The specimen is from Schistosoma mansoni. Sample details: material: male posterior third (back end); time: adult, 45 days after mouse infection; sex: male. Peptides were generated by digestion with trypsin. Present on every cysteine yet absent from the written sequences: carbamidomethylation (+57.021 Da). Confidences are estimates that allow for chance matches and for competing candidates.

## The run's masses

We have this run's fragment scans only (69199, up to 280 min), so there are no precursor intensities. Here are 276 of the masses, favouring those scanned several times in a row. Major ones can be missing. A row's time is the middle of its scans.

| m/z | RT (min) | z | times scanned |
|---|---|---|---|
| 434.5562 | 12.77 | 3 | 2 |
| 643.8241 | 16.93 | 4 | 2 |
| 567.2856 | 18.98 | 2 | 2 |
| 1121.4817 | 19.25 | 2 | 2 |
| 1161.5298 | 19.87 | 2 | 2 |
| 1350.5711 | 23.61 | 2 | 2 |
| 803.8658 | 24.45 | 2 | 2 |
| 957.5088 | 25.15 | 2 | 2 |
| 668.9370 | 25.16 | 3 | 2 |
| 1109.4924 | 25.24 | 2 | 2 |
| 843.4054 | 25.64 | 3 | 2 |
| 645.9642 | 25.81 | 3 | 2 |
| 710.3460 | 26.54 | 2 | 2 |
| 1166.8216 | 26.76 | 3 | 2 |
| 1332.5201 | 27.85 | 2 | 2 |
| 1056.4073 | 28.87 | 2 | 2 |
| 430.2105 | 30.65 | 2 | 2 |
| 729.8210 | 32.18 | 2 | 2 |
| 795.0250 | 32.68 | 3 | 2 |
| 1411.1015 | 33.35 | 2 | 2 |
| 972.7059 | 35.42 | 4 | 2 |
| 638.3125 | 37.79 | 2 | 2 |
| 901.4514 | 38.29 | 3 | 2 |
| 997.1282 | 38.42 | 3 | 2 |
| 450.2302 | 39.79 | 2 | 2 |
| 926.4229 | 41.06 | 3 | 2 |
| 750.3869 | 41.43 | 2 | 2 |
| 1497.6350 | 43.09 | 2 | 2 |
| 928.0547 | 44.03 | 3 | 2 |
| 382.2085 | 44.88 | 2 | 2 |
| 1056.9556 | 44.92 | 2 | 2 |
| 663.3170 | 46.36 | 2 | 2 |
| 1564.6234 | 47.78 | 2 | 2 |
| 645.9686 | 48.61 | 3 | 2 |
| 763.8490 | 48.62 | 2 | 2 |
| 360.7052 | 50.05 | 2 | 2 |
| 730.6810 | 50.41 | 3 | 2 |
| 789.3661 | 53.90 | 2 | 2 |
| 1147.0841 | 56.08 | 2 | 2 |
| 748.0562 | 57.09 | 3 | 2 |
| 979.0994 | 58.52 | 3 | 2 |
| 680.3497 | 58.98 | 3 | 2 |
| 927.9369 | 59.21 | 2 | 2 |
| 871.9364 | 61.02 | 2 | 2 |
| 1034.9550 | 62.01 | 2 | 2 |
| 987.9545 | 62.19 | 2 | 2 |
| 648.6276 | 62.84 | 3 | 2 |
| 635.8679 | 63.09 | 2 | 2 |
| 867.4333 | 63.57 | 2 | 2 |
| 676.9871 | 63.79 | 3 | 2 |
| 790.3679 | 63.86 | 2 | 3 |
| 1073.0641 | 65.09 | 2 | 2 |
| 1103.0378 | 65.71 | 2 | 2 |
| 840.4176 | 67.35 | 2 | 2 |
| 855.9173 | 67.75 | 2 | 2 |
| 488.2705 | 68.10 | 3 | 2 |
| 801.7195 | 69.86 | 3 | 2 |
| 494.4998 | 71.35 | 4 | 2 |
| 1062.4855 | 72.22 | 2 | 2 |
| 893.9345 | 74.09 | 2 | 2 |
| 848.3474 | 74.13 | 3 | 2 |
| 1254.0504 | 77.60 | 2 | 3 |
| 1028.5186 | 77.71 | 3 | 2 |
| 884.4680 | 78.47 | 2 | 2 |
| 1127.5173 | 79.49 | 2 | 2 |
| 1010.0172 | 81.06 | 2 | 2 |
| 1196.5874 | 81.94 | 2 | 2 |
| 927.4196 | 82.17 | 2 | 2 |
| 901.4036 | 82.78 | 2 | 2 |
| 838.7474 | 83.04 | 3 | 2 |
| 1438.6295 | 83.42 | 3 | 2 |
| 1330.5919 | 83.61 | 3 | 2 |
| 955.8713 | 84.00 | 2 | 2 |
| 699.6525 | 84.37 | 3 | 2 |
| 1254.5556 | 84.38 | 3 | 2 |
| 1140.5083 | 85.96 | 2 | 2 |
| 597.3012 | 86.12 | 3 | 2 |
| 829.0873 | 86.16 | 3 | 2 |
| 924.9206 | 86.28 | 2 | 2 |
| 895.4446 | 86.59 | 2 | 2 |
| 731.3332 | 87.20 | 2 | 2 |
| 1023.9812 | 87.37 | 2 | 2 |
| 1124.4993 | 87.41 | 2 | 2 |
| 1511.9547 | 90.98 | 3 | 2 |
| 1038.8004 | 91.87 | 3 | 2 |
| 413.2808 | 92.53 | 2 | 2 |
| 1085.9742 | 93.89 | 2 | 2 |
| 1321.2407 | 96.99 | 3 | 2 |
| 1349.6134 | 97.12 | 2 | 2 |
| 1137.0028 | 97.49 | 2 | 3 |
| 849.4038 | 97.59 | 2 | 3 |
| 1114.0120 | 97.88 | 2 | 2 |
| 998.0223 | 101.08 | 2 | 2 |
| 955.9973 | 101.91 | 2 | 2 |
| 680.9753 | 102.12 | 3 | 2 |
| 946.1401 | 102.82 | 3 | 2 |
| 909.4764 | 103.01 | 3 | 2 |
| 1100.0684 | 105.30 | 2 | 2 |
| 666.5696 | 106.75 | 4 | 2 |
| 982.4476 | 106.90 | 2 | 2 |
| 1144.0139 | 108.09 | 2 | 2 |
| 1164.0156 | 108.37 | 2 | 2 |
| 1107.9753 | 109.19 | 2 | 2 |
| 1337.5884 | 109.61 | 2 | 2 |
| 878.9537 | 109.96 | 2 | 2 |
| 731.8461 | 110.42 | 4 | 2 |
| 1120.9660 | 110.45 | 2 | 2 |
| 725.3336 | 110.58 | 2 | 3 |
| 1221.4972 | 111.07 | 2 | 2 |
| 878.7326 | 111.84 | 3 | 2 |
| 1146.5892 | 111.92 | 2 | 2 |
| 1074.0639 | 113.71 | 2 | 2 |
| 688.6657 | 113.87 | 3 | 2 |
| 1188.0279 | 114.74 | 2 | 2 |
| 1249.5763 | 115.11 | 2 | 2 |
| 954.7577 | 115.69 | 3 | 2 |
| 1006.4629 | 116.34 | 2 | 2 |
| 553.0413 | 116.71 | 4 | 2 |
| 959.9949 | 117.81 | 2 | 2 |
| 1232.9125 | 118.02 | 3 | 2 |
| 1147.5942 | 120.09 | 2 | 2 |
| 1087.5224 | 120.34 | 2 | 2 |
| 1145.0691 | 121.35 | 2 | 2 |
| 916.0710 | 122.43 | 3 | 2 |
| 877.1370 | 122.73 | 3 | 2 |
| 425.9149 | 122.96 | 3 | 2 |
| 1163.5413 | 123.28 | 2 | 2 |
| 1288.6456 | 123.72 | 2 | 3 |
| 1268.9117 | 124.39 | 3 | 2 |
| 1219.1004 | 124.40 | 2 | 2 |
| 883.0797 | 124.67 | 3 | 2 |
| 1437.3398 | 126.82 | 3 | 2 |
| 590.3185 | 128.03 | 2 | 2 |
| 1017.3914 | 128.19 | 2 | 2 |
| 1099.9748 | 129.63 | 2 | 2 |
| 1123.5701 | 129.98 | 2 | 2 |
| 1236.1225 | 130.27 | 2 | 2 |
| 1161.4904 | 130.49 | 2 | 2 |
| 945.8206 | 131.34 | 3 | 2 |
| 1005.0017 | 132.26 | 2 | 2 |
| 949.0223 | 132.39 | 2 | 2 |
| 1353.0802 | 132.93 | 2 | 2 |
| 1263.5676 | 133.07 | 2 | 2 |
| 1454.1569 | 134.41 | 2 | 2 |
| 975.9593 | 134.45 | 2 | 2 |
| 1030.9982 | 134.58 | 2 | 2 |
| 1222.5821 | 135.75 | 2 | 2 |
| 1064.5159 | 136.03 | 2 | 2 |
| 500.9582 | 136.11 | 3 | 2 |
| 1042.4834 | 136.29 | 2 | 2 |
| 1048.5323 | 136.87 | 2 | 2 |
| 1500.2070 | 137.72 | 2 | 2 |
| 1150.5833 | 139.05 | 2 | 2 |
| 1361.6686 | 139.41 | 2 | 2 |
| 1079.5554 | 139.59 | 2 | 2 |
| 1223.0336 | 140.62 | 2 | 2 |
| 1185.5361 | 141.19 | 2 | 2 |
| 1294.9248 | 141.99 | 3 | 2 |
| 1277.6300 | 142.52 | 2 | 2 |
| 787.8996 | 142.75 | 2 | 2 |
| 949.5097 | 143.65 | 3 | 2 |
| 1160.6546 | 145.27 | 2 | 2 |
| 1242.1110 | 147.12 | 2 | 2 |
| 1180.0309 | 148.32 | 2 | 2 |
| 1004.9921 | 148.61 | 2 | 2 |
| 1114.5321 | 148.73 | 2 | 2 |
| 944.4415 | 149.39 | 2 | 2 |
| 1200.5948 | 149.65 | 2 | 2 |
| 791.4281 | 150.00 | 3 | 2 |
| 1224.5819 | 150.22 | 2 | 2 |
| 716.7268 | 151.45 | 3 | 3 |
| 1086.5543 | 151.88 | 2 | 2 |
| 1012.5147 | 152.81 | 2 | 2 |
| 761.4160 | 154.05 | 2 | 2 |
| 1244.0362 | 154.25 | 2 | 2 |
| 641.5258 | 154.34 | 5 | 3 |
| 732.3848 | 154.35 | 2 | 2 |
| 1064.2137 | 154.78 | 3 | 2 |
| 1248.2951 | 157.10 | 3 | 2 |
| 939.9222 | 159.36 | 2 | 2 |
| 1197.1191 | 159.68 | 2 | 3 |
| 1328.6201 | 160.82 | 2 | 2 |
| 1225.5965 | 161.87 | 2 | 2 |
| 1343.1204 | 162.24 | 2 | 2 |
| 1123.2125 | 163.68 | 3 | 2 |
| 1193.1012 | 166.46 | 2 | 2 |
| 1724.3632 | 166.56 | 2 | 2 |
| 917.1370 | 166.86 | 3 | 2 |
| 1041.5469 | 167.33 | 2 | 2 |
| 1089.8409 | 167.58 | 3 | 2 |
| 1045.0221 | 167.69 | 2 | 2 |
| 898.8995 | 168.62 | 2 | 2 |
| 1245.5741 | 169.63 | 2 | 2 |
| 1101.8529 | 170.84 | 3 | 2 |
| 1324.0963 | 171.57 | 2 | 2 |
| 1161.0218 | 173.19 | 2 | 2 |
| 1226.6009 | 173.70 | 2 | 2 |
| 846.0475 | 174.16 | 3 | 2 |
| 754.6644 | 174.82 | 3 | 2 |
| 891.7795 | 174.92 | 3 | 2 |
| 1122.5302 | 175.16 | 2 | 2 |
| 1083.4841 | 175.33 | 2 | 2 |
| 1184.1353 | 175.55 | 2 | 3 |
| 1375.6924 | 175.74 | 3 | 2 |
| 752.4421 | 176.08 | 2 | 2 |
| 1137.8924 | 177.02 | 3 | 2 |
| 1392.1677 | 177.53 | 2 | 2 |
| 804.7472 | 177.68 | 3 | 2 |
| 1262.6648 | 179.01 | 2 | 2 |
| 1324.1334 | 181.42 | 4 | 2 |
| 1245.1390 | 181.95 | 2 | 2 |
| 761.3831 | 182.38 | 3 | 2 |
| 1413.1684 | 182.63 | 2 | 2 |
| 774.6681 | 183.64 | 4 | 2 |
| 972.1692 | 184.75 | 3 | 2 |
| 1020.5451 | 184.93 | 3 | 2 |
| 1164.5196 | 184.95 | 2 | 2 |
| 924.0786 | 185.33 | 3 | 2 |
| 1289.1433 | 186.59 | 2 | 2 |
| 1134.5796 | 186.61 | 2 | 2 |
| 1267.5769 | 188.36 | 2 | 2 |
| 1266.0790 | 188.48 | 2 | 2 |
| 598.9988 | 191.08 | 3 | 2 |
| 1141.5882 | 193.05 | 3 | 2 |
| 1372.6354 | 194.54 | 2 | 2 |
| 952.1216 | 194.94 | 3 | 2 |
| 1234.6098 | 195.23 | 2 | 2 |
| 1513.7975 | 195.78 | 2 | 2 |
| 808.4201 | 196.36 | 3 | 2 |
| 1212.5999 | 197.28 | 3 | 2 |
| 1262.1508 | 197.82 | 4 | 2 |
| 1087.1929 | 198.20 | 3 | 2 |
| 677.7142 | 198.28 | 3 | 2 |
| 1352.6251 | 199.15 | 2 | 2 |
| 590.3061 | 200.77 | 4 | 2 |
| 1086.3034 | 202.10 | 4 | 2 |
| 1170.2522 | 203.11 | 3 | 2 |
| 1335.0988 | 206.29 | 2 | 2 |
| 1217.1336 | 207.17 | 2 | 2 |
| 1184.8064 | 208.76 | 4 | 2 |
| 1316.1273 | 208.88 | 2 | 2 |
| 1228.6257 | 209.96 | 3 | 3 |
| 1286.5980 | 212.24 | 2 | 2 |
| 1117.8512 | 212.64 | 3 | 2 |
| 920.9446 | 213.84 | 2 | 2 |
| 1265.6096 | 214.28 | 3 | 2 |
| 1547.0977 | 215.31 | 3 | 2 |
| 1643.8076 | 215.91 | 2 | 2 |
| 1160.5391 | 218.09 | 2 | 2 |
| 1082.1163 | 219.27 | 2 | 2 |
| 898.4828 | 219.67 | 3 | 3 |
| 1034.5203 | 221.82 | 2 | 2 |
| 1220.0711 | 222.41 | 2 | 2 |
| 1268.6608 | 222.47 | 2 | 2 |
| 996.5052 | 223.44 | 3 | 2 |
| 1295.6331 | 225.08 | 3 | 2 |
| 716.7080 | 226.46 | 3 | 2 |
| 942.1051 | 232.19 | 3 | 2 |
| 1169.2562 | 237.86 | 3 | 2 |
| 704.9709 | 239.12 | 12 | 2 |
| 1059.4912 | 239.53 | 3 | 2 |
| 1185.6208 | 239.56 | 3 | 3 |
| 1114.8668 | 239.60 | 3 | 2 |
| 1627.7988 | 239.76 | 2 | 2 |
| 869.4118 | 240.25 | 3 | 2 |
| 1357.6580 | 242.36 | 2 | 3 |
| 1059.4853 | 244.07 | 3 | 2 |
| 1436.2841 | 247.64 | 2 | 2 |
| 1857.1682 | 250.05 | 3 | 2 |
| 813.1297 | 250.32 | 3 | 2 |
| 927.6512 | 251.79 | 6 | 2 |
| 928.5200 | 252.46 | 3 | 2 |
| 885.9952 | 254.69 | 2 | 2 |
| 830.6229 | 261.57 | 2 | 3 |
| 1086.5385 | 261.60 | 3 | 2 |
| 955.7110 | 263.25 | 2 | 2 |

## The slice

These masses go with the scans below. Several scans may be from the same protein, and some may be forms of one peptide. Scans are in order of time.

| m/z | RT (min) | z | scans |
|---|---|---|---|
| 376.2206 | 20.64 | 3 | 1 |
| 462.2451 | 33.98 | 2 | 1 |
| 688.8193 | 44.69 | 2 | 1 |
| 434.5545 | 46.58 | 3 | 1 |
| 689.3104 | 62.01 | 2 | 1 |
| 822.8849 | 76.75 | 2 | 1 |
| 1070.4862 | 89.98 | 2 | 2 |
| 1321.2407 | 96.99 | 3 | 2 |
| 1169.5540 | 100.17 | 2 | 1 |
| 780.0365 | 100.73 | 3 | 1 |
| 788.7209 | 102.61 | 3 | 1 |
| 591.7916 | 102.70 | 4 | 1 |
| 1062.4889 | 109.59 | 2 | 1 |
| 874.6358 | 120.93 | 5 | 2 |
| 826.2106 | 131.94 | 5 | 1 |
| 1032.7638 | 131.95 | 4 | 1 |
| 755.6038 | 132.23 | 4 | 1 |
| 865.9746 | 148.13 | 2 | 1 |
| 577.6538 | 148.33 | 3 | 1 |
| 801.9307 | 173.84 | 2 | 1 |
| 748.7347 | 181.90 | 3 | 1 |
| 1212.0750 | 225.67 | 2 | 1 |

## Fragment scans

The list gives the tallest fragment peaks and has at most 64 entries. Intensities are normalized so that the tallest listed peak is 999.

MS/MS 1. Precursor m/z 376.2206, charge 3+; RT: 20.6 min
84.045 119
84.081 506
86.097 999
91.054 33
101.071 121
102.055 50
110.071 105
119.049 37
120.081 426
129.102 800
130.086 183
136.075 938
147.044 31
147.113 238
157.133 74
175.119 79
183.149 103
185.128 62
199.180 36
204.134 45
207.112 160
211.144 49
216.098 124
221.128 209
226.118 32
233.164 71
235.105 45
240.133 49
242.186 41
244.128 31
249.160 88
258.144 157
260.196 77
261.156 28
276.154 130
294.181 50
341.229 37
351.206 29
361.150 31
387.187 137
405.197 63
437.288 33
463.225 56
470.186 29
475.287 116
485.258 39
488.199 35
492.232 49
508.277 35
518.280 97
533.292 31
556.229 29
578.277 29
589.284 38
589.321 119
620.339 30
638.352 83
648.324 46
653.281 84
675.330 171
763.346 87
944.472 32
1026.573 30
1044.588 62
Hits:
* PLLKPSDTAGK: leaning
Ion assignments:
147.113: y(1)
204.134: y(2)
578.277: y(6)
675.330: y(7)
211.144: b(2)
129.102: y(1)-H2O
130.086: y(1)-NH3
258.144: y(3)-NH3
183.149: a(2)
84.081: immonium K-NH3
86.097: immonium L/I

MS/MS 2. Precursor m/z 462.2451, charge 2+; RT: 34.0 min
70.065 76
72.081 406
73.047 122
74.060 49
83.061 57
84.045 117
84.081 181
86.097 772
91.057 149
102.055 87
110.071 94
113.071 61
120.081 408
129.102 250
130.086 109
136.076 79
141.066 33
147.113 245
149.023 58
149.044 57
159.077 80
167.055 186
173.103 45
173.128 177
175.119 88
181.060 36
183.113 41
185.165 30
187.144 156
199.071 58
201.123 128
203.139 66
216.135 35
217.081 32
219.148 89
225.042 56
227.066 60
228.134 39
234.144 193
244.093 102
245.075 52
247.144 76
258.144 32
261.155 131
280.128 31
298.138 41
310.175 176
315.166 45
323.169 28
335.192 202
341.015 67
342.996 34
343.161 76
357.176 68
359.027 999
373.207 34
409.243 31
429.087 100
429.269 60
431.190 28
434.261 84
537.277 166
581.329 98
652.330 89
Hits:
* ASLNEVYK: confident
Ion assignments:
147.113: y(1)
310.175: y(2)
409.243: y(3)
652.330: y(5)
159.077: b(2)
129.102: y(1)-H2O
130.086: y(1)-NH3
141.066: b(2)-H2O
315.166: int. SLN
343.161: int. NEV
357.176: int. LNE
72.081: immonium V
84.045: immonium E-H2O
84.081: immonium K-NH3
86.097: immonium L/I
102.055: immonium E
136.076: immonium Y

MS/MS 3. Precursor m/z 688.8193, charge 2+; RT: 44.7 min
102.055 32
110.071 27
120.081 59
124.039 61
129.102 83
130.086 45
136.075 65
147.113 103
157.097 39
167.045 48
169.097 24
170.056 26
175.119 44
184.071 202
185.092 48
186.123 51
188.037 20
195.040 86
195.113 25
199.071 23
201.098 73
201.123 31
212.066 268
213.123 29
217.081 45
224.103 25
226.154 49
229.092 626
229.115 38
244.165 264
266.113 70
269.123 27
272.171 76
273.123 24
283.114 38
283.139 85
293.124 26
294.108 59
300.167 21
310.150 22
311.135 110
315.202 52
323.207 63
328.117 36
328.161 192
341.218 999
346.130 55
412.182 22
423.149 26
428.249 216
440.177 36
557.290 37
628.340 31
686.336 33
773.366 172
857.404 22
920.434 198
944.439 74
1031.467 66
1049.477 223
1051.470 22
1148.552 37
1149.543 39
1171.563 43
Hits:
* NNVEFSEESPPK: confident
Ion assignments:
147.113: y(1)
244.165: y(2)
341.218: y(3)
428.249: y(4)
557.290: y(5)
686.336: y(6)
773.366: y(7)
920.434: y(8)
1049.477: y(9)
1148.552: y(10)
229.092: b(2)
328.161: b(3)
129.102: y(1)-H2O
130.086: y(1)-NH3
226.154: y(2)-H2O
323.207: y(3)-H2O
1031.467: y(9)-H2O
212.066: b(2)-NH3
310.150: b(3)-H2O
311.135: b(3)-NH3
440.177: b(4)-NH3
201.098: a(2)
300.167: a(3)
157.097: int. SP-CO
185.092: int. SP
195.113: int. PP
199.071: int. SE-H2O
217.081: int. SE
102.055: immonium E
120.081: immonium F

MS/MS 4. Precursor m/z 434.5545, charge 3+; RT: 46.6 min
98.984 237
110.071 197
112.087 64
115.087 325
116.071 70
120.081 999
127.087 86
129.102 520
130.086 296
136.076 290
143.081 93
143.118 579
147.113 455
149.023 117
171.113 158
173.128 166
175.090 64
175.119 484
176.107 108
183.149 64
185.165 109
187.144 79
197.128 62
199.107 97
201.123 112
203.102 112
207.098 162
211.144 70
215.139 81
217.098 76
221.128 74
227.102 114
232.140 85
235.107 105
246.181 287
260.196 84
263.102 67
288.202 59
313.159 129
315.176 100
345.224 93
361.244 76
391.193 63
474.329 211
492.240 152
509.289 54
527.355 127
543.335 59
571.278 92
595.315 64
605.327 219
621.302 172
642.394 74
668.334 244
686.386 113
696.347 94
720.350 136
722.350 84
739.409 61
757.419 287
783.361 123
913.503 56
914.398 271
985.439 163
Hits:
* AAMDGIREPDVK: fairly confident
Ion assignments:
147.113: y(1)
246.181: y(2)
913.503: y(8)
143.081: b(2)
129.102: y(1)-H2O
130.086: y(1)-NH3
571.278: y(10)-H2O++
115.087: a(2)
112.087: immonium R-NH3
Likely also present: FDLTSER/2 at m/z 434.21, with y(1) 175.119, b(2) 263.102, y(3) 391.193, y(4) 492.240, y(5) 605.327, y(6) 720.350

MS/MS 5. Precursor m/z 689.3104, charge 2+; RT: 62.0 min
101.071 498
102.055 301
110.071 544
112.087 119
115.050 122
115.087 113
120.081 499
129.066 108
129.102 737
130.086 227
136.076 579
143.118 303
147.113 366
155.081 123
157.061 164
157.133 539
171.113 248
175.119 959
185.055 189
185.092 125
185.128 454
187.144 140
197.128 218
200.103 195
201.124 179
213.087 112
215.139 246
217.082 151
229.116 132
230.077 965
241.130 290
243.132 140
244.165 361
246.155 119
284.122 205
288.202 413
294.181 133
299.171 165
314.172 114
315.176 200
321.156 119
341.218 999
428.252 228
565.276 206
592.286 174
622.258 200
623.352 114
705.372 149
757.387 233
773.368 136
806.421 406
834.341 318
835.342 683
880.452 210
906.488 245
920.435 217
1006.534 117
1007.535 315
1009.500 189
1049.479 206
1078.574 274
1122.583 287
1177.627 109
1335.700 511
Compared with scan 3, this peptide measures about 0.98 Da heavier. Shared peaks include that scan's y(1), y(2), y(3), y(4), y(7), y(8) and y(9). Moved by the same mass: scan 3's b(2) to 230.077.
Hits:
* NN(deam)VEFSEESPPK: leaning
* N(deam)NVEFSEESPPK: doubtful
The site of the modification is ambiguous.
Ion assignments (first sequence):
147.113: y(1)
244.165: y(2)
341.218: y(3)
428.252: y(4)
773.368: y(7)
920.435: y(8)
1049.479: y(9)
230.077: b(2)
129.102: y(1)-H2O
130.086: y(1)-NH3
102.055: immonium E
120.081: immonium F

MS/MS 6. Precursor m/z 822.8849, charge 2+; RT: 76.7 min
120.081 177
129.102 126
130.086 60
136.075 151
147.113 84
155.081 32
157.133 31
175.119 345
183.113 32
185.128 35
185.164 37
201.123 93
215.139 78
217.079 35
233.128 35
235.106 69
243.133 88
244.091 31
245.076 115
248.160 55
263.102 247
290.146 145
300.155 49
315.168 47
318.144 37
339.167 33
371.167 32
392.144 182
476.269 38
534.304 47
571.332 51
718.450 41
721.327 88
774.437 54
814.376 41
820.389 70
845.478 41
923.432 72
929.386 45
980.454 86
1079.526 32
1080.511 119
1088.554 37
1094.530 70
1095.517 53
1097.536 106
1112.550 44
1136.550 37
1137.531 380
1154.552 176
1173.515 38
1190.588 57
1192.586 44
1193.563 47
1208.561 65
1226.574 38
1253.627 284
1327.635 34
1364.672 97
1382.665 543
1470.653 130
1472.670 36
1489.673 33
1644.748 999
Hits:
* FDEVGPYVYREDR: confident
Ion assignments:
175.119: y(1)
290.146: y(2)
1097.536: y(8)
1154.552: y(9)
1253.627: y(10)
1382.665: y(11)
263.102: b(2)
392.144: b(3)
1226.574: b(10)
1470.653: b(12)
721.327: y(5)-NH3
820.389: y(6)-NH3
1079.526: y(8)-H2O
1080.511: y(8)-NH3
1136.550: y(9)-H2O
1137.531: y(9)-NH3
1208.561: b(10)-H2O
235.106: a(2)
814.376: p-NH3++
155.081: int. GP
245.076: int. DE
318.144: int. GPY
120.081: immonium F
136.075: immonium Y

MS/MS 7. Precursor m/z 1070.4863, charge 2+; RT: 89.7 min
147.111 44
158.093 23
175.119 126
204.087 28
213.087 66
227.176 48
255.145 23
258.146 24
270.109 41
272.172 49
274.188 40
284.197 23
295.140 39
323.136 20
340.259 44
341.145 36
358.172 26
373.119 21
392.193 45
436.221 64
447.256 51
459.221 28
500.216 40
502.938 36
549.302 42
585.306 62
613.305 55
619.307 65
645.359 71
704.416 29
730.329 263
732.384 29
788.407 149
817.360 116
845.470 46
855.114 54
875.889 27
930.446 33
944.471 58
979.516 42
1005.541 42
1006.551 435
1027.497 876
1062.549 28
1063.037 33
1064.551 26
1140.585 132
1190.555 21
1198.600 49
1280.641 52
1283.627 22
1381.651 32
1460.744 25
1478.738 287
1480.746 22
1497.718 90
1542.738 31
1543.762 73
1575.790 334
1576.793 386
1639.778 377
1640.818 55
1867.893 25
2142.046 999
Hits:
* AGPDCPPTGM(ox)IPLSPCSNPR: confident
Ion assignments:
175.119: y(1)
272.172: y(2)
730.329: y(6)
817.360: y(7)
930.446: y(8)
1027.497: y(9)
1140.585: y(10)
1542.738: y(14)
1639.778: y(15)
341.145: b(4)
158.093: y(1)-NH3
255.145: y(2)-NH3
1280.641: y(12)-CH4SO
1478.738: y(14)-CH4SO
1575.790: y(15)-CH4SO
323.136: b(4)-H2O
270.109: int. GPD
373.119: int. PDC
500.216: int. PPTGM(ox)
1576.793: y(15)-CH4SO 13C

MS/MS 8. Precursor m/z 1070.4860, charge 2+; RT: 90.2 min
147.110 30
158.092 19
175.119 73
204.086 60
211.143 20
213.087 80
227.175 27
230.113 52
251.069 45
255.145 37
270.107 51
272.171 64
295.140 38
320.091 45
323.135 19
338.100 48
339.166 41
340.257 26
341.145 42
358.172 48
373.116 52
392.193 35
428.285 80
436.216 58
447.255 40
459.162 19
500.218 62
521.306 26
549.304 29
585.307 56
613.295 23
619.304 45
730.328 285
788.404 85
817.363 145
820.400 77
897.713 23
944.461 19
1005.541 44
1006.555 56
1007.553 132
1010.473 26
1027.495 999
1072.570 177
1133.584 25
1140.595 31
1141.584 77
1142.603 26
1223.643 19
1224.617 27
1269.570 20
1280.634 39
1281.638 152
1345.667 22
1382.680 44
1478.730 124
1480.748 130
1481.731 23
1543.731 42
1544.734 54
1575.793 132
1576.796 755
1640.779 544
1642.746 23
Same precursor as scan 7 and at about the same time. Shared peaks include that scan's b(4), y(1), y(2), y(6), y(7), y(9) and y(10).
Hits:
* AGPDCPPTGM(ox)IPLSPCSNPR: fairly confident
Ion assignments:
175.119: y(1)
272.171: y(2)
730.328: y(6)
817.363: y(7)
1027.495: y(9)
1140.595: y(10)
820.400: y(15)++
341.145: b(4)
158.092: y(1)-NH3
255.145: y(2)-NH3
1010.473: y(9)-NH3
1280.634: y(12)-CH4SO
1575.793: y(15)-CH4SO
788.404: y(15)-CH4SO++
323.135: b(4)-H2O
270.107: int. GPD
373.116: int. PDC
459.162: int. PCSN
500.218: int. PPTGM(ox)

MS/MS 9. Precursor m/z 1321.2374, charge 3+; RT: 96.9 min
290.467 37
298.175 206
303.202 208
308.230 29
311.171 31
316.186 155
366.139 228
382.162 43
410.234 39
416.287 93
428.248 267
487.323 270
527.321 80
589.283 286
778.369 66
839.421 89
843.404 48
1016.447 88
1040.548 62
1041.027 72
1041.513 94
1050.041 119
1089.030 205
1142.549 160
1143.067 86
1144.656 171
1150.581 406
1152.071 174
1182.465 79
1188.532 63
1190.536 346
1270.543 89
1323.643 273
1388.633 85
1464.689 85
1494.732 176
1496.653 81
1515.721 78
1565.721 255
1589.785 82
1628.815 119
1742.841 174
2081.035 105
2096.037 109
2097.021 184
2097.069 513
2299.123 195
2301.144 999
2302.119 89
Hits: no peptide assigned

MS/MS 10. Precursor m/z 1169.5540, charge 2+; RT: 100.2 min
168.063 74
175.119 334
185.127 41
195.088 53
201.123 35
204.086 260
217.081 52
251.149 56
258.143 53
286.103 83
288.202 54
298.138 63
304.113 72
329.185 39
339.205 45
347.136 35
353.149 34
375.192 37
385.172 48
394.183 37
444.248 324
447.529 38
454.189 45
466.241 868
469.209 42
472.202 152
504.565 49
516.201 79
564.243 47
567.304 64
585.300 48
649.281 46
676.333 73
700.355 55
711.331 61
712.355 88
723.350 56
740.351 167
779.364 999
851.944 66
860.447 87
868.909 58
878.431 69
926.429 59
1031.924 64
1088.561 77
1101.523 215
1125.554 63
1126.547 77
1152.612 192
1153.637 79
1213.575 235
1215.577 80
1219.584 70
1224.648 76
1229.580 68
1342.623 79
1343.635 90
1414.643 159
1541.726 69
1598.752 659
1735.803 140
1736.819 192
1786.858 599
Hits:
* TDSVSIHGQAESTFVPTDSGFR: confident
Ion assignments:
175.119: y(1)
466.241: y(4)
779.364: y(7)
878.431: y(8)
1126.547: y(10)
1213.575: y(11)
1342.623: y(12)
1541.726: y(14)
1598.752: y(15)
1735.803: y(16)
217.081: b(2)
304.113: b(3)
740.351: b(7)
564.243: y(5)-NH3
286.103: b(3)-H2O
385.172: b(4)-H2O
472.202: b(5)-H2O
712.355: a(7)
195.088: int. HG
201.123: int. SI
251.149: int. IH
394.183: int. HGQA
1343.635: y(12) 13C
1736.819: y(16) 13C

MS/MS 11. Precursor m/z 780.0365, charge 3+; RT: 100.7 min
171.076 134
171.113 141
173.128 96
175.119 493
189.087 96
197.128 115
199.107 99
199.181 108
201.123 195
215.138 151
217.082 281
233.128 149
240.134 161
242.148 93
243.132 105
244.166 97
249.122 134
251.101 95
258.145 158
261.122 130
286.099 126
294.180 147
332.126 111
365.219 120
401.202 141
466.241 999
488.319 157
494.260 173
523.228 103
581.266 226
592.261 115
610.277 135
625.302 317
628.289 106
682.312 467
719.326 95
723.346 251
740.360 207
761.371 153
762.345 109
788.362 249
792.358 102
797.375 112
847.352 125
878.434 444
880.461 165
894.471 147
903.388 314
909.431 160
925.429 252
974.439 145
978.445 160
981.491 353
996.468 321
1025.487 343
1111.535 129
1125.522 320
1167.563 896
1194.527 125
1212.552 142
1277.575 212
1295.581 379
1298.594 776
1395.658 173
Same neutral mass as scan 10, at another charge. The peaks in common include that scan's b(2), b(7), y(1), y(4) and y(8).
Hits:
* TDSVSIHGQAESTFVPTDSGFR: confident
Ion assignments:
175.119: y(1)
466.241: y(4)
581.266: y(5)
682.312: y(6)
878.434: y(8)
1025.487: y(9)
217.082: b(2)
740.360: b(7)
797.375: b(8)
925.429: b(9)
996.468: b(10)
1125.522: b(11)
1212.552: b(12)
762.345: y(7)-NH3
1395.658: y(13)-H2O
286.099: b(3)-H2O
1194.527: b(12)-H2O
1295.581: b(13)-H2O
189.087: a(2)
171.113: int. PT-CO
173.128: int. SI-CO
197.128: int. VP
199.107: int. PT
201.123: int. SI
249.122: int. TF

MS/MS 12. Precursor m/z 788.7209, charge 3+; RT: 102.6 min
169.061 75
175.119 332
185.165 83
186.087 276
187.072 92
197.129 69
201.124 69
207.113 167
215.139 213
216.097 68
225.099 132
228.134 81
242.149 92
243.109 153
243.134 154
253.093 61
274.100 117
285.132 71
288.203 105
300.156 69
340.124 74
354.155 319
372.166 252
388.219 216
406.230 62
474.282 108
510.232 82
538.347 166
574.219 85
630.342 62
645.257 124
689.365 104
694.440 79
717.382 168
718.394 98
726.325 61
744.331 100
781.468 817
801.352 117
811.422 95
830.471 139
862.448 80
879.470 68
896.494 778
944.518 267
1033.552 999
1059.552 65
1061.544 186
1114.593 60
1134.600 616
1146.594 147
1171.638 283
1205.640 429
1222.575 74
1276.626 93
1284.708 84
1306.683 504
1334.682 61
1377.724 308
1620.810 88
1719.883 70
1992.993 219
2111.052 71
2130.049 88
Hits:
* SFHSDAVGWATATHDSGVHLLR: confident
Ion assignments:
175.119: y(1)
288.203: y(2)
538.347: y(4)
694.440: y(6)
781.468: y(7)
896.494: y(8)
1033.552: y(9)
1134.600: y(10)
1205.640: y(11)
1306.683: y(12)
1377.724: y(13)
689.365: y(13)++
1620.810: y(15)
1719.883: y(16)
1992.993: y(19)
2130.049: y(20)
372.166: b(3)
574.219: b(5)
645.257: b(6)
744.331: b(7)
801.352: b(8)
879.470: y(8)-NH3
354.155: b(3)-H2O
726.325: b(7)-H2O
207.113: a(2)
187.072: int. DA
225.099: int. HS
228.134: int. AVG
253.093: int. HD
285.132: int. FH
340.124: int. HSD

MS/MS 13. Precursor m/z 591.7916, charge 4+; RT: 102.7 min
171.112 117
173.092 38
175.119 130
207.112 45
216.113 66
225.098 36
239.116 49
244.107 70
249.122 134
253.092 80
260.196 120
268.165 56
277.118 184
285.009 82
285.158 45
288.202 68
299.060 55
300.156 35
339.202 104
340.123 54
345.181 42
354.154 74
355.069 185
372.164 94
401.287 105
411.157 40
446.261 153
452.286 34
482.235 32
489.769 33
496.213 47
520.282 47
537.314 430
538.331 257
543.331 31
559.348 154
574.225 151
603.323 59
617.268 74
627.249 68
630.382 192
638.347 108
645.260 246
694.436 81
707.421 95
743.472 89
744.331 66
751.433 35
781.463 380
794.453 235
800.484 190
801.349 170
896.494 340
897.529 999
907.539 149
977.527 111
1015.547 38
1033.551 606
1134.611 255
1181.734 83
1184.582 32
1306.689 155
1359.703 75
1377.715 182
Same neutral mass as scan 12, in a different charge state and at about the same time. The peaks in common include scan 12's y(2), y(6), y(7), y(8), y(9), y(10), y(12) and y(13).
Hits:
* SFHSDAVGWATATHDSGVHLLR: confident
Ion assignments:
175.119: y(1)
288.202: y(2)
401.287: y(3)
694.436: y(6)
781.463: y(7)
896.494: y(8)
1033.551: y(9)
1134.611: y(10)
603.323: y(11)++
1306.689: y(12)
1377.715: y(13)
372.164: b(3)
574.225: b(5)
645.260: b(6)
744.331: b(7)
801.349: b(8)
1015.547: y(9)-H2O
1359.703: y(13)-H2O
354.154: b(3)-H2O
627.249: b(6)-H2O
207.112: a(2)
617.268: a(6)
171.112: int. AV
173.092: int. AT
216.113: int. GW-CO
225.098: int. HS
239.116: int. TH
244.107: int. GW
253.092: int. HD
340.123: int. HSD

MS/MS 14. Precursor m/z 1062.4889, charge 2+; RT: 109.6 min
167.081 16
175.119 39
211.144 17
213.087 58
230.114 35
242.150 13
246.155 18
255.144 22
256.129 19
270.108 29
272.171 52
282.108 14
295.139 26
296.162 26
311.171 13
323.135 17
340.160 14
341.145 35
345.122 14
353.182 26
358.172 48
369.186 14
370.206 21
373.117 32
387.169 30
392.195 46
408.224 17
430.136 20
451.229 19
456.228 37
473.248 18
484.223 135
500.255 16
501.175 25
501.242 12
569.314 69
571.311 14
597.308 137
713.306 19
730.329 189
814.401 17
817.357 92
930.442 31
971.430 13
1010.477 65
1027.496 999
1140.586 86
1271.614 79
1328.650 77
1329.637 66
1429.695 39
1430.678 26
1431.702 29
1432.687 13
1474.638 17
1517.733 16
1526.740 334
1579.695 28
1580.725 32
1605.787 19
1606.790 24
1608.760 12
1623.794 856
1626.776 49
Relative to scan 8, the neutral mass is about 15.99 Da lighter. Shared peaks include scan 8's b(4), y(1), y(2), y(6), y(7), y(9) and y(10).
Hits:
* AGPDCPPTGMIPLSPCSNPR: confident
Ion assignments:
175.119: y(1)
272.171: y(2)
473.248: y(4)
730.329: y(6)
817.357: y(7)
930.442: y(8)
1027.496: y(9)
1140.586: y(10)
1271.614: y(11)
1328.650: y(12)
1429.695: y(13)
1526.740: y(14)
1623.794: y(15)
341.145: b(4)
501.175: b(5)
255.144: y(2)-NH3
369.186: y(3)-NH3
713.306: y(6)-NH3
1010.477: y(9)-NH3
1605.787: y(15)-H2O
323.135: b(4)-H2O
211.144: int. IP
213.087: int. PD
256.129: int. PTG
270.108: int. GPD
296.162: int. PPT
345.122: int. SPC
353.182: int. PPTG
373.117: int. PDC
387.169: int. PTGM
430.136: int. GPDC
484.223: int. PPTGM
500.255: int. PTGMI
597.308: int. PPTGMI
1606.790: y(15)-H2O 13C

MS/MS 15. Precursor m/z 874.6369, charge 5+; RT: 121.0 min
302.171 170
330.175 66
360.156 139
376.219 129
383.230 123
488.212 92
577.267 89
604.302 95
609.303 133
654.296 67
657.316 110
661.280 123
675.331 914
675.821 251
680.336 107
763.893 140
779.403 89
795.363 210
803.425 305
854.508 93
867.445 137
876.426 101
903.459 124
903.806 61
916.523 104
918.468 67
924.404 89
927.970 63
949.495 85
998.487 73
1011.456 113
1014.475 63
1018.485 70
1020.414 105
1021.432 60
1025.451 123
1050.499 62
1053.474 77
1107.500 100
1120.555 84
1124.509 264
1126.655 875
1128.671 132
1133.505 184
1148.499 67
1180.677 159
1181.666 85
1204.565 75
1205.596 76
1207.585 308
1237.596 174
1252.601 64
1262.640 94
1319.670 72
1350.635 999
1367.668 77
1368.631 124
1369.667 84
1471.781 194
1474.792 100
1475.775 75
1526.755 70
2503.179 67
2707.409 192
Hits:
* NKSDESPFDQWTVKPSPEHDSFQVIESKPLLKPSDTAGK: fairly confident
Ion assignments:
376.219: y(4)
675.331: y(7)
803.425: y(8)
916.523: y(9)
1126.655: y(11)
2707.409: y(25)
330.175: b(3)
661.280: b(6)
1020.414: b(9)
1148.499: b(10)
657.316: y(7)-H2O
360.156: int. PFD
488.212: int. PFDQ

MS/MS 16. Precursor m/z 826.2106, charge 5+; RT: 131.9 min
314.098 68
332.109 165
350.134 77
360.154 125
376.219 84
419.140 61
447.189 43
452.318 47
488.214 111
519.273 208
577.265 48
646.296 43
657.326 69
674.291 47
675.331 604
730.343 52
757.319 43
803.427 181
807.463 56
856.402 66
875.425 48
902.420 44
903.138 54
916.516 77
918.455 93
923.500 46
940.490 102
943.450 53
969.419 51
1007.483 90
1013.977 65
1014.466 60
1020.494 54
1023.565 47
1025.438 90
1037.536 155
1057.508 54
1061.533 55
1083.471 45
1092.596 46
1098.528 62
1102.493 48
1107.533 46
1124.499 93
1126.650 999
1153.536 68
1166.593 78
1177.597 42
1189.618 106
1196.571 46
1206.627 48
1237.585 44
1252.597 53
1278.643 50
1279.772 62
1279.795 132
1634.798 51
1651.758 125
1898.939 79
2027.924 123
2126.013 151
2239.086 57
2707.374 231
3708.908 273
Compared with scan 15, this peptide measures about 242.13 Da lighter. Shared peaks include that scan's y(4), y(7), y(8), y(9), y(11) and y(25). Moved by the same mass: that scan's b(6) to 419.140 (b(4) here).
Hits:
* SDESPFDQWTVKPSPEHDSFQVIESKPLLKPSDTAGK: tentative
Ion assignments:
376.219: y(4)
675.331: y(7)
803.427: y(8)
916.516: y(9)
1126.650: y(11)
2707.374: y(25)
903.138: y(25)+++
3708.908: y(33)
332.109: b(3)
419.140: b(4)
657.326: y(7)-H2O
314.098: b(3)-H2O
350.134: int. DSF
360.154: int. PFD
447.189: int. SPFD
488.214: int. PFDQ
674.291: int. PFDQW

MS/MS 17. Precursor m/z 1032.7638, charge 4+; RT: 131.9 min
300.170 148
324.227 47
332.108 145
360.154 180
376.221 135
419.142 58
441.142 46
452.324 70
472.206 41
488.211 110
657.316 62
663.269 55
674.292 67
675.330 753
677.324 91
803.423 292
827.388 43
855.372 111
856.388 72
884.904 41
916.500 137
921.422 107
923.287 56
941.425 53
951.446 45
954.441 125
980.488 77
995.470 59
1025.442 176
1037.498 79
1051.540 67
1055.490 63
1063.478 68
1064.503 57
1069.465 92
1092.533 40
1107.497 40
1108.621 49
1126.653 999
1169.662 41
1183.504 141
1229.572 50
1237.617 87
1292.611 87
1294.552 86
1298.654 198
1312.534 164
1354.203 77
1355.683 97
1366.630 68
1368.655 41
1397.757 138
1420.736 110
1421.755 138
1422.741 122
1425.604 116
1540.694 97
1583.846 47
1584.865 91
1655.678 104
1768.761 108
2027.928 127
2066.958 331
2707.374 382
Hits:
* SDESPFDQWTVKPSPEHDSFQVIESKPLLKPSDTAGK isolated at M+1: fairly confident
Ion assignments:
376.221: y(4)
675.330: y(7)
803.423: y(8)
916.500: y(9)
1126.653: y(11)
2707.374: y(25)
1354.203: y(25)++
332.108: b(3)
419.142: b(4)
663.269: b(6)
657.316: y(7)-H2O
1108.621: y(11)-H2O
1540.694: b(27)-H2O++
324.227: int. PLL
360.154: int. PFD
452.324: int. KPLL
472.206: int. PSDTA
488.211: int. PFDQ
674.292: int. PFDQW

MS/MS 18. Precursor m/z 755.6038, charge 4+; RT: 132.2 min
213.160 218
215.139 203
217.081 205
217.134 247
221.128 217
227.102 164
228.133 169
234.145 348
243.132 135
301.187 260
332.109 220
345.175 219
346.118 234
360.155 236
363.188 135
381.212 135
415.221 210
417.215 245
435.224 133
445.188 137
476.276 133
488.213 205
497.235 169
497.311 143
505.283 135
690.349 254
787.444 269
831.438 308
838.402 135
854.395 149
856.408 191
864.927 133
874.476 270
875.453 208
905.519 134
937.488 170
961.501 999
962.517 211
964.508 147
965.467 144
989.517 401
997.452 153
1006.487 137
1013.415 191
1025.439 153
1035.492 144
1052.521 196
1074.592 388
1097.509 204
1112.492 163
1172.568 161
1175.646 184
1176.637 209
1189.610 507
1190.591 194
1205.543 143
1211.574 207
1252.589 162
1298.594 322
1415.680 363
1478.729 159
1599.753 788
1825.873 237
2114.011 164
Hits:
* SDESPFDQWTVKPSPEHDSFQVIESK: fairly confident
Ion assignments:
234.145: y(2)
363.188: y(3)
476.276: y(4)
937.488: y(8)
1052.521: y(9)
1415.680: y(12)
1599.753: y(14)
964.508: y(17)++
1252.589: y(21)++
332.109: b(3)
345.175: y(3)-H2O
1035.492: y(9)-NH3
1172.568: y(10)-NH3
360.155: int. PFD
488.213: int. PFDQ

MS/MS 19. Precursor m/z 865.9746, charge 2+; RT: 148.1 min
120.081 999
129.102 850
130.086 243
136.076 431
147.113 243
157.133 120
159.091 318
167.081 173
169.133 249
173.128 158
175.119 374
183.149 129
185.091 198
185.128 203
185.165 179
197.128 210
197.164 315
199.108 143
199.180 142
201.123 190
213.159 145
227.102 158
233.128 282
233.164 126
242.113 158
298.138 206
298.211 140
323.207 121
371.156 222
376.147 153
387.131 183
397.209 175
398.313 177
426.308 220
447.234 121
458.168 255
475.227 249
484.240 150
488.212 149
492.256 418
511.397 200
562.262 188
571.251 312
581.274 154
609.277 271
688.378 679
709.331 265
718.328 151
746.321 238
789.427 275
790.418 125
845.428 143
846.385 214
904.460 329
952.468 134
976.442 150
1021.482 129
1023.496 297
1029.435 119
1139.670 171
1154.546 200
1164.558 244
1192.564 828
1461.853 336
Hits:
* KLAILPGSEIFDNWK: fairly confident
Ion assignments:
147.113: y(1)
447.234: y(3)
562.262: y(4)
709.331: y(5)
1192.564: y(10)
426.308: b(4)
129.102: y(1)-H2O
130.086: y(1)-NH3
398.313: a(4)
242.113: int. PGS
298.211: int. LAI
371.156: int. PGSE
484.240: int. PGSEI
120.081: immonium F
159.091: immonium W

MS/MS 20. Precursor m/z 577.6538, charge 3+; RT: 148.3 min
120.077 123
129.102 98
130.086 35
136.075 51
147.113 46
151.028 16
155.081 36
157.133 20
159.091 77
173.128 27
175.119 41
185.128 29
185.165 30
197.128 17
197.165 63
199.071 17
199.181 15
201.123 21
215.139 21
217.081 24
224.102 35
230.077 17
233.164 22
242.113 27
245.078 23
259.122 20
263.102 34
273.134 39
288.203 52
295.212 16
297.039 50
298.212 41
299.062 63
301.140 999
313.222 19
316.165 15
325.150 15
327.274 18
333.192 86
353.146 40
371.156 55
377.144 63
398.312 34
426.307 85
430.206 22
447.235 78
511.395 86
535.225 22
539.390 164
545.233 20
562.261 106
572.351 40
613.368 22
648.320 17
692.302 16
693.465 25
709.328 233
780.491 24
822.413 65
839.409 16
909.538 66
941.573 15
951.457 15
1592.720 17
Same neutral mass as scan 19, at another charge and at about the same time. Recurring here: scan 19's b(4), y(1), y(3), y(4) and y(5).
Hits:
* KLAILPGSEIFDNWK: confident
Ion assignments:
147.113: y(1)
333.192: y(2)
447.235: y(3)
562.261: y(4)
709.328: y(5)
822.413: y(6)
951.457: y(7)
313.222: b(3)
426.307: b(4)
539.390: b(5)
693.465: b(7)
780.491: b(8)
909.538: b(9)
129.102: y(1)-H2O
130.086: y(1)-NH3
316.165: y(2)-NH3
430.206: y(3)-NH3
545.233: y(4)-NH3
692.302: y(5)-NH3
295.212: b(3)-H2O
398.312: a(4)
511.395: a(5)
224.102: int. PGS-H2O
242.113: int. PGS
298.212: int. LAI
371.156: int. PGSE
377.144: int. FDN
159.091: immonium W

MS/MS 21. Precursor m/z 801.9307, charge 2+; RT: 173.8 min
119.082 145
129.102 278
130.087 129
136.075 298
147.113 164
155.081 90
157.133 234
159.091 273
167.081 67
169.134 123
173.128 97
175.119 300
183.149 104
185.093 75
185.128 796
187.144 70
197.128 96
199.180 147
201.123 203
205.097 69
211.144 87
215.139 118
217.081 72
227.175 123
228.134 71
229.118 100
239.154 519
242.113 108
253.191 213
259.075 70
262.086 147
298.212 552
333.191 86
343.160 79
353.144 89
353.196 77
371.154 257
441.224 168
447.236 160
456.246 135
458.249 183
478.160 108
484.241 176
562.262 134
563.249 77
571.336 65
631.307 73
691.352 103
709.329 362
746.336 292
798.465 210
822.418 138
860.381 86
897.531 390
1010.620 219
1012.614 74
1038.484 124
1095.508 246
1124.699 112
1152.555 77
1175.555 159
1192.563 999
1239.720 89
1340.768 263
Against scan 19, the neutral mass is about 128.09 Da lighter. Shared peaks include that scan's y(1), y(3), y(4), y(5) and y(10). Shifted by that mass: scan 19's b(4) to 298.212 (b(3) here).
Hits:
* LAILPGSEIFDNWK: confident
Ion assignments:
147.113: y(1)
333.191: y(2)
447.236: y(3)
562.262: y(4)
709.329: y(5)
822.418: y(6)
1038.484: y(8)
1095.508: y(9)
1192.563: y(10)
185.128: b(2)
298.212: b(3)
129.102: y(1)-H2O
130.087: y(1)-NH3
157.133: a(2)
242.113: int. PGS
371.154: int. PGSE
484.241: int. PGSEI
631.307: int. PGSEIF
159.091: immonium W

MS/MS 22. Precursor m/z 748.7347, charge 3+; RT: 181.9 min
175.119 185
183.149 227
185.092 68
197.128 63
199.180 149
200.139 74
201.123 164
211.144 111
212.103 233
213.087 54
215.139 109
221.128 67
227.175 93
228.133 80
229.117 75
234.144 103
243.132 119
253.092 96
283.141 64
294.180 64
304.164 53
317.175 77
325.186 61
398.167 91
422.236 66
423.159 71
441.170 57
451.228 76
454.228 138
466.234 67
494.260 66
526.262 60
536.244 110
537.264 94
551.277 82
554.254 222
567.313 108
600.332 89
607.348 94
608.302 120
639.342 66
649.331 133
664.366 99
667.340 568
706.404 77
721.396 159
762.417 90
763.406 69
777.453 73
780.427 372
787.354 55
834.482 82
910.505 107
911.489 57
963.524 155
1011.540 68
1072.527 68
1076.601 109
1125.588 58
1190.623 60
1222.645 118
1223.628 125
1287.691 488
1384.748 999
Hits:
* HDSTILLIEPNTGFVLEAFK: confident
Ion assignments:
294.180: y(2)
494.260: y(4)
607.348: y(5)
706.404: y(6)
910.505: y(8)
1011.540: y(9)
1125.588: y(10)
1222.645: y(11)
253.092: b(2)
441.170: b(4)
554.254: b(5)
667.340: b(6)
780.427: b(7)
423.159: b(4)-H2O
536.244: b(5)-H2O
649.331: b(6)-H2O
762.417: b(7)-H2O
526.262: a(5)
639.342: a(6)
304.164: int. GFV
454.228: int. IEPN

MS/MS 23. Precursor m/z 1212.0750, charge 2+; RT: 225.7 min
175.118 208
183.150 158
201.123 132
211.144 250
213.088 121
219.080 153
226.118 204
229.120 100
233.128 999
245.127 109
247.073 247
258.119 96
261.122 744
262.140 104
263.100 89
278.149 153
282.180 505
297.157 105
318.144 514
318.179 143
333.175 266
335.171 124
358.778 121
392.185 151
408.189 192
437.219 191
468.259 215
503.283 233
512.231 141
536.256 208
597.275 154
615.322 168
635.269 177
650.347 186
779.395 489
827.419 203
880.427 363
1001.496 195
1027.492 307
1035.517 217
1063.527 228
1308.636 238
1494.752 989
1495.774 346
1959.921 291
Hits:
* DMAGPYFFPLAWFTEFAVADK: fairly confident
Ion assignments:
262.140: y(2)
333.175: y(3)
503.283: y(5)
650.347: y(6)
779.395: y(7)
880.427: y(8)
1027.492: y(9)
1494.752: y(13)
247.073: b(2)
219.080: a(2)
226.118: int. AGP
282.180: int. PLA
318.144: int. GPY
318.179: int. FAV
408.189: int. PYF
468.259: int. PLAW
615.322: int. PLAWF

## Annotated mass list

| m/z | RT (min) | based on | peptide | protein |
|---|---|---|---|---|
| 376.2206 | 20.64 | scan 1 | PLLKPSDTAGK (uncertain) | CD36-like class B scavenger receptor (A0A3Q0KCC0), if the peptide is right |
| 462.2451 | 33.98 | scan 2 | ASLNEVYK | CD36-like class B scavenger receptor (A0A3Q0KCC0) |
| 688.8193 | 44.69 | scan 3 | NNVEFSEESPPK | CD36-like class B scavenger receptor (A0A3Q0KCC0) |
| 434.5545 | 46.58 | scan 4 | AAMDGIREPDVK | CD36-like class B scavenger receptor (A0A3Q0KCC0) |
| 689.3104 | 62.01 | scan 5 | NN(deam)VEFSEESPPK (site uncertain) | CD36-like class B scavenger receptor (A0A3Q0KCC0) |
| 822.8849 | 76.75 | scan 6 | FDEVGPYVYREDR | CD36-like class B scavenger receptor (A0A3Q0KCC0) |
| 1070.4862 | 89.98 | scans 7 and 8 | AGPDCPPTGM(ox)IPLSPCSNPR | CD36-like class B scavenger receptor (A0A3Q0KCC0) |
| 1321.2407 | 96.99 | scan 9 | unknown | - |
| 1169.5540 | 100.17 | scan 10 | TDSVSIHGQAESTFVPTDSGFR | CD36-like class B scavenger receptor (A0A3Q0KCC0) |
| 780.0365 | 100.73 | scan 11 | TDSVSIHGQAESTFVPTDSGFR | CD36-like class B scavenger receptor (A0A3Q0KCC0) |
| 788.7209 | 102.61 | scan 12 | SFHSDAVGWATATHDSGVHLLR | CD36-like class B scavenger receptor (A0A3Q0KCC0) |
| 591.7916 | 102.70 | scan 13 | SFHSDAVGWATATHDSGVHLLR | CD36-like class B scavenger receptor (A0A3Q0KCC0) |
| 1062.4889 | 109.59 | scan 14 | AGPDCPPTGMIPLSPCSNPR | CD36-like class B scavenger receptor (A0A3Q0KCC0) |
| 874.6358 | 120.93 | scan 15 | NKSDESPFDQWTVKPSPEHDSFQVIESKPLLKPSDTAGK | CD36-like class B scavenger receptor (A0A3Q0KCC0) |
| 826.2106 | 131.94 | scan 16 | SDESPFDQWTVKPSPEHDSFQVIESKPLLKPSDTAGK (uncertain) | CD36-like class B scavenger receptor (A0A3Q0KCC0), if the peptide is right |
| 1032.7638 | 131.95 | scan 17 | SDESPFDQWTVKPSPEHDSFQVIESKPLLKPSDTAGK isolated at M+1 | CD36-like class B scavenger receptor (A0A3Q0KCC0) |
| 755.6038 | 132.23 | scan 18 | SDESPFDQWTVKPSPEHDSFQVIESK | CD36-like class B scavenger receptor (A0A3Q0KCC0) |
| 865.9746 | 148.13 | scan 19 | KLAILPGSEIFDNWK | CD36-like class B scavenger receptor (A0A3Q0KCC0) |
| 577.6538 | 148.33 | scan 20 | KLAILPGSEIFDNWK | CD36-like class B scavenger receptor (A0A3Q0KCC0) |
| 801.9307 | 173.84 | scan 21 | LAILPGSEIFDNWK | CD36-like class B scavenger receptor (A0A3Q0KCC0) |
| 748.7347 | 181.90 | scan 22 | HDSTILLIEPNTGFVLEAFK | CD36-like class B scavenger receptor (A0A3Q0KCC0) |
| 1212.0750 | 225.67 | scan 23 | DMAGPYFFPLAWFTEFAVADK | CD36-like class B scavenger receptor (A0A3Q0KCC0) |

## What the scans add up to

- Scans 2, 3, 4, 5, 6, 7, 8, 10, 11, 12, 13, 14, 15, 17, 18, 19, 20, 21, 22 and 23: 14 peptides of CD36-like class B scavenger receptor (A0A3Q0KCC0). These scans cover residues 44-58, 87-99, 102-113, 276-297, 323-342, 363-394, 406-434 and 482-542 of its 545 residues. Scans 1 and 16 may belong here too.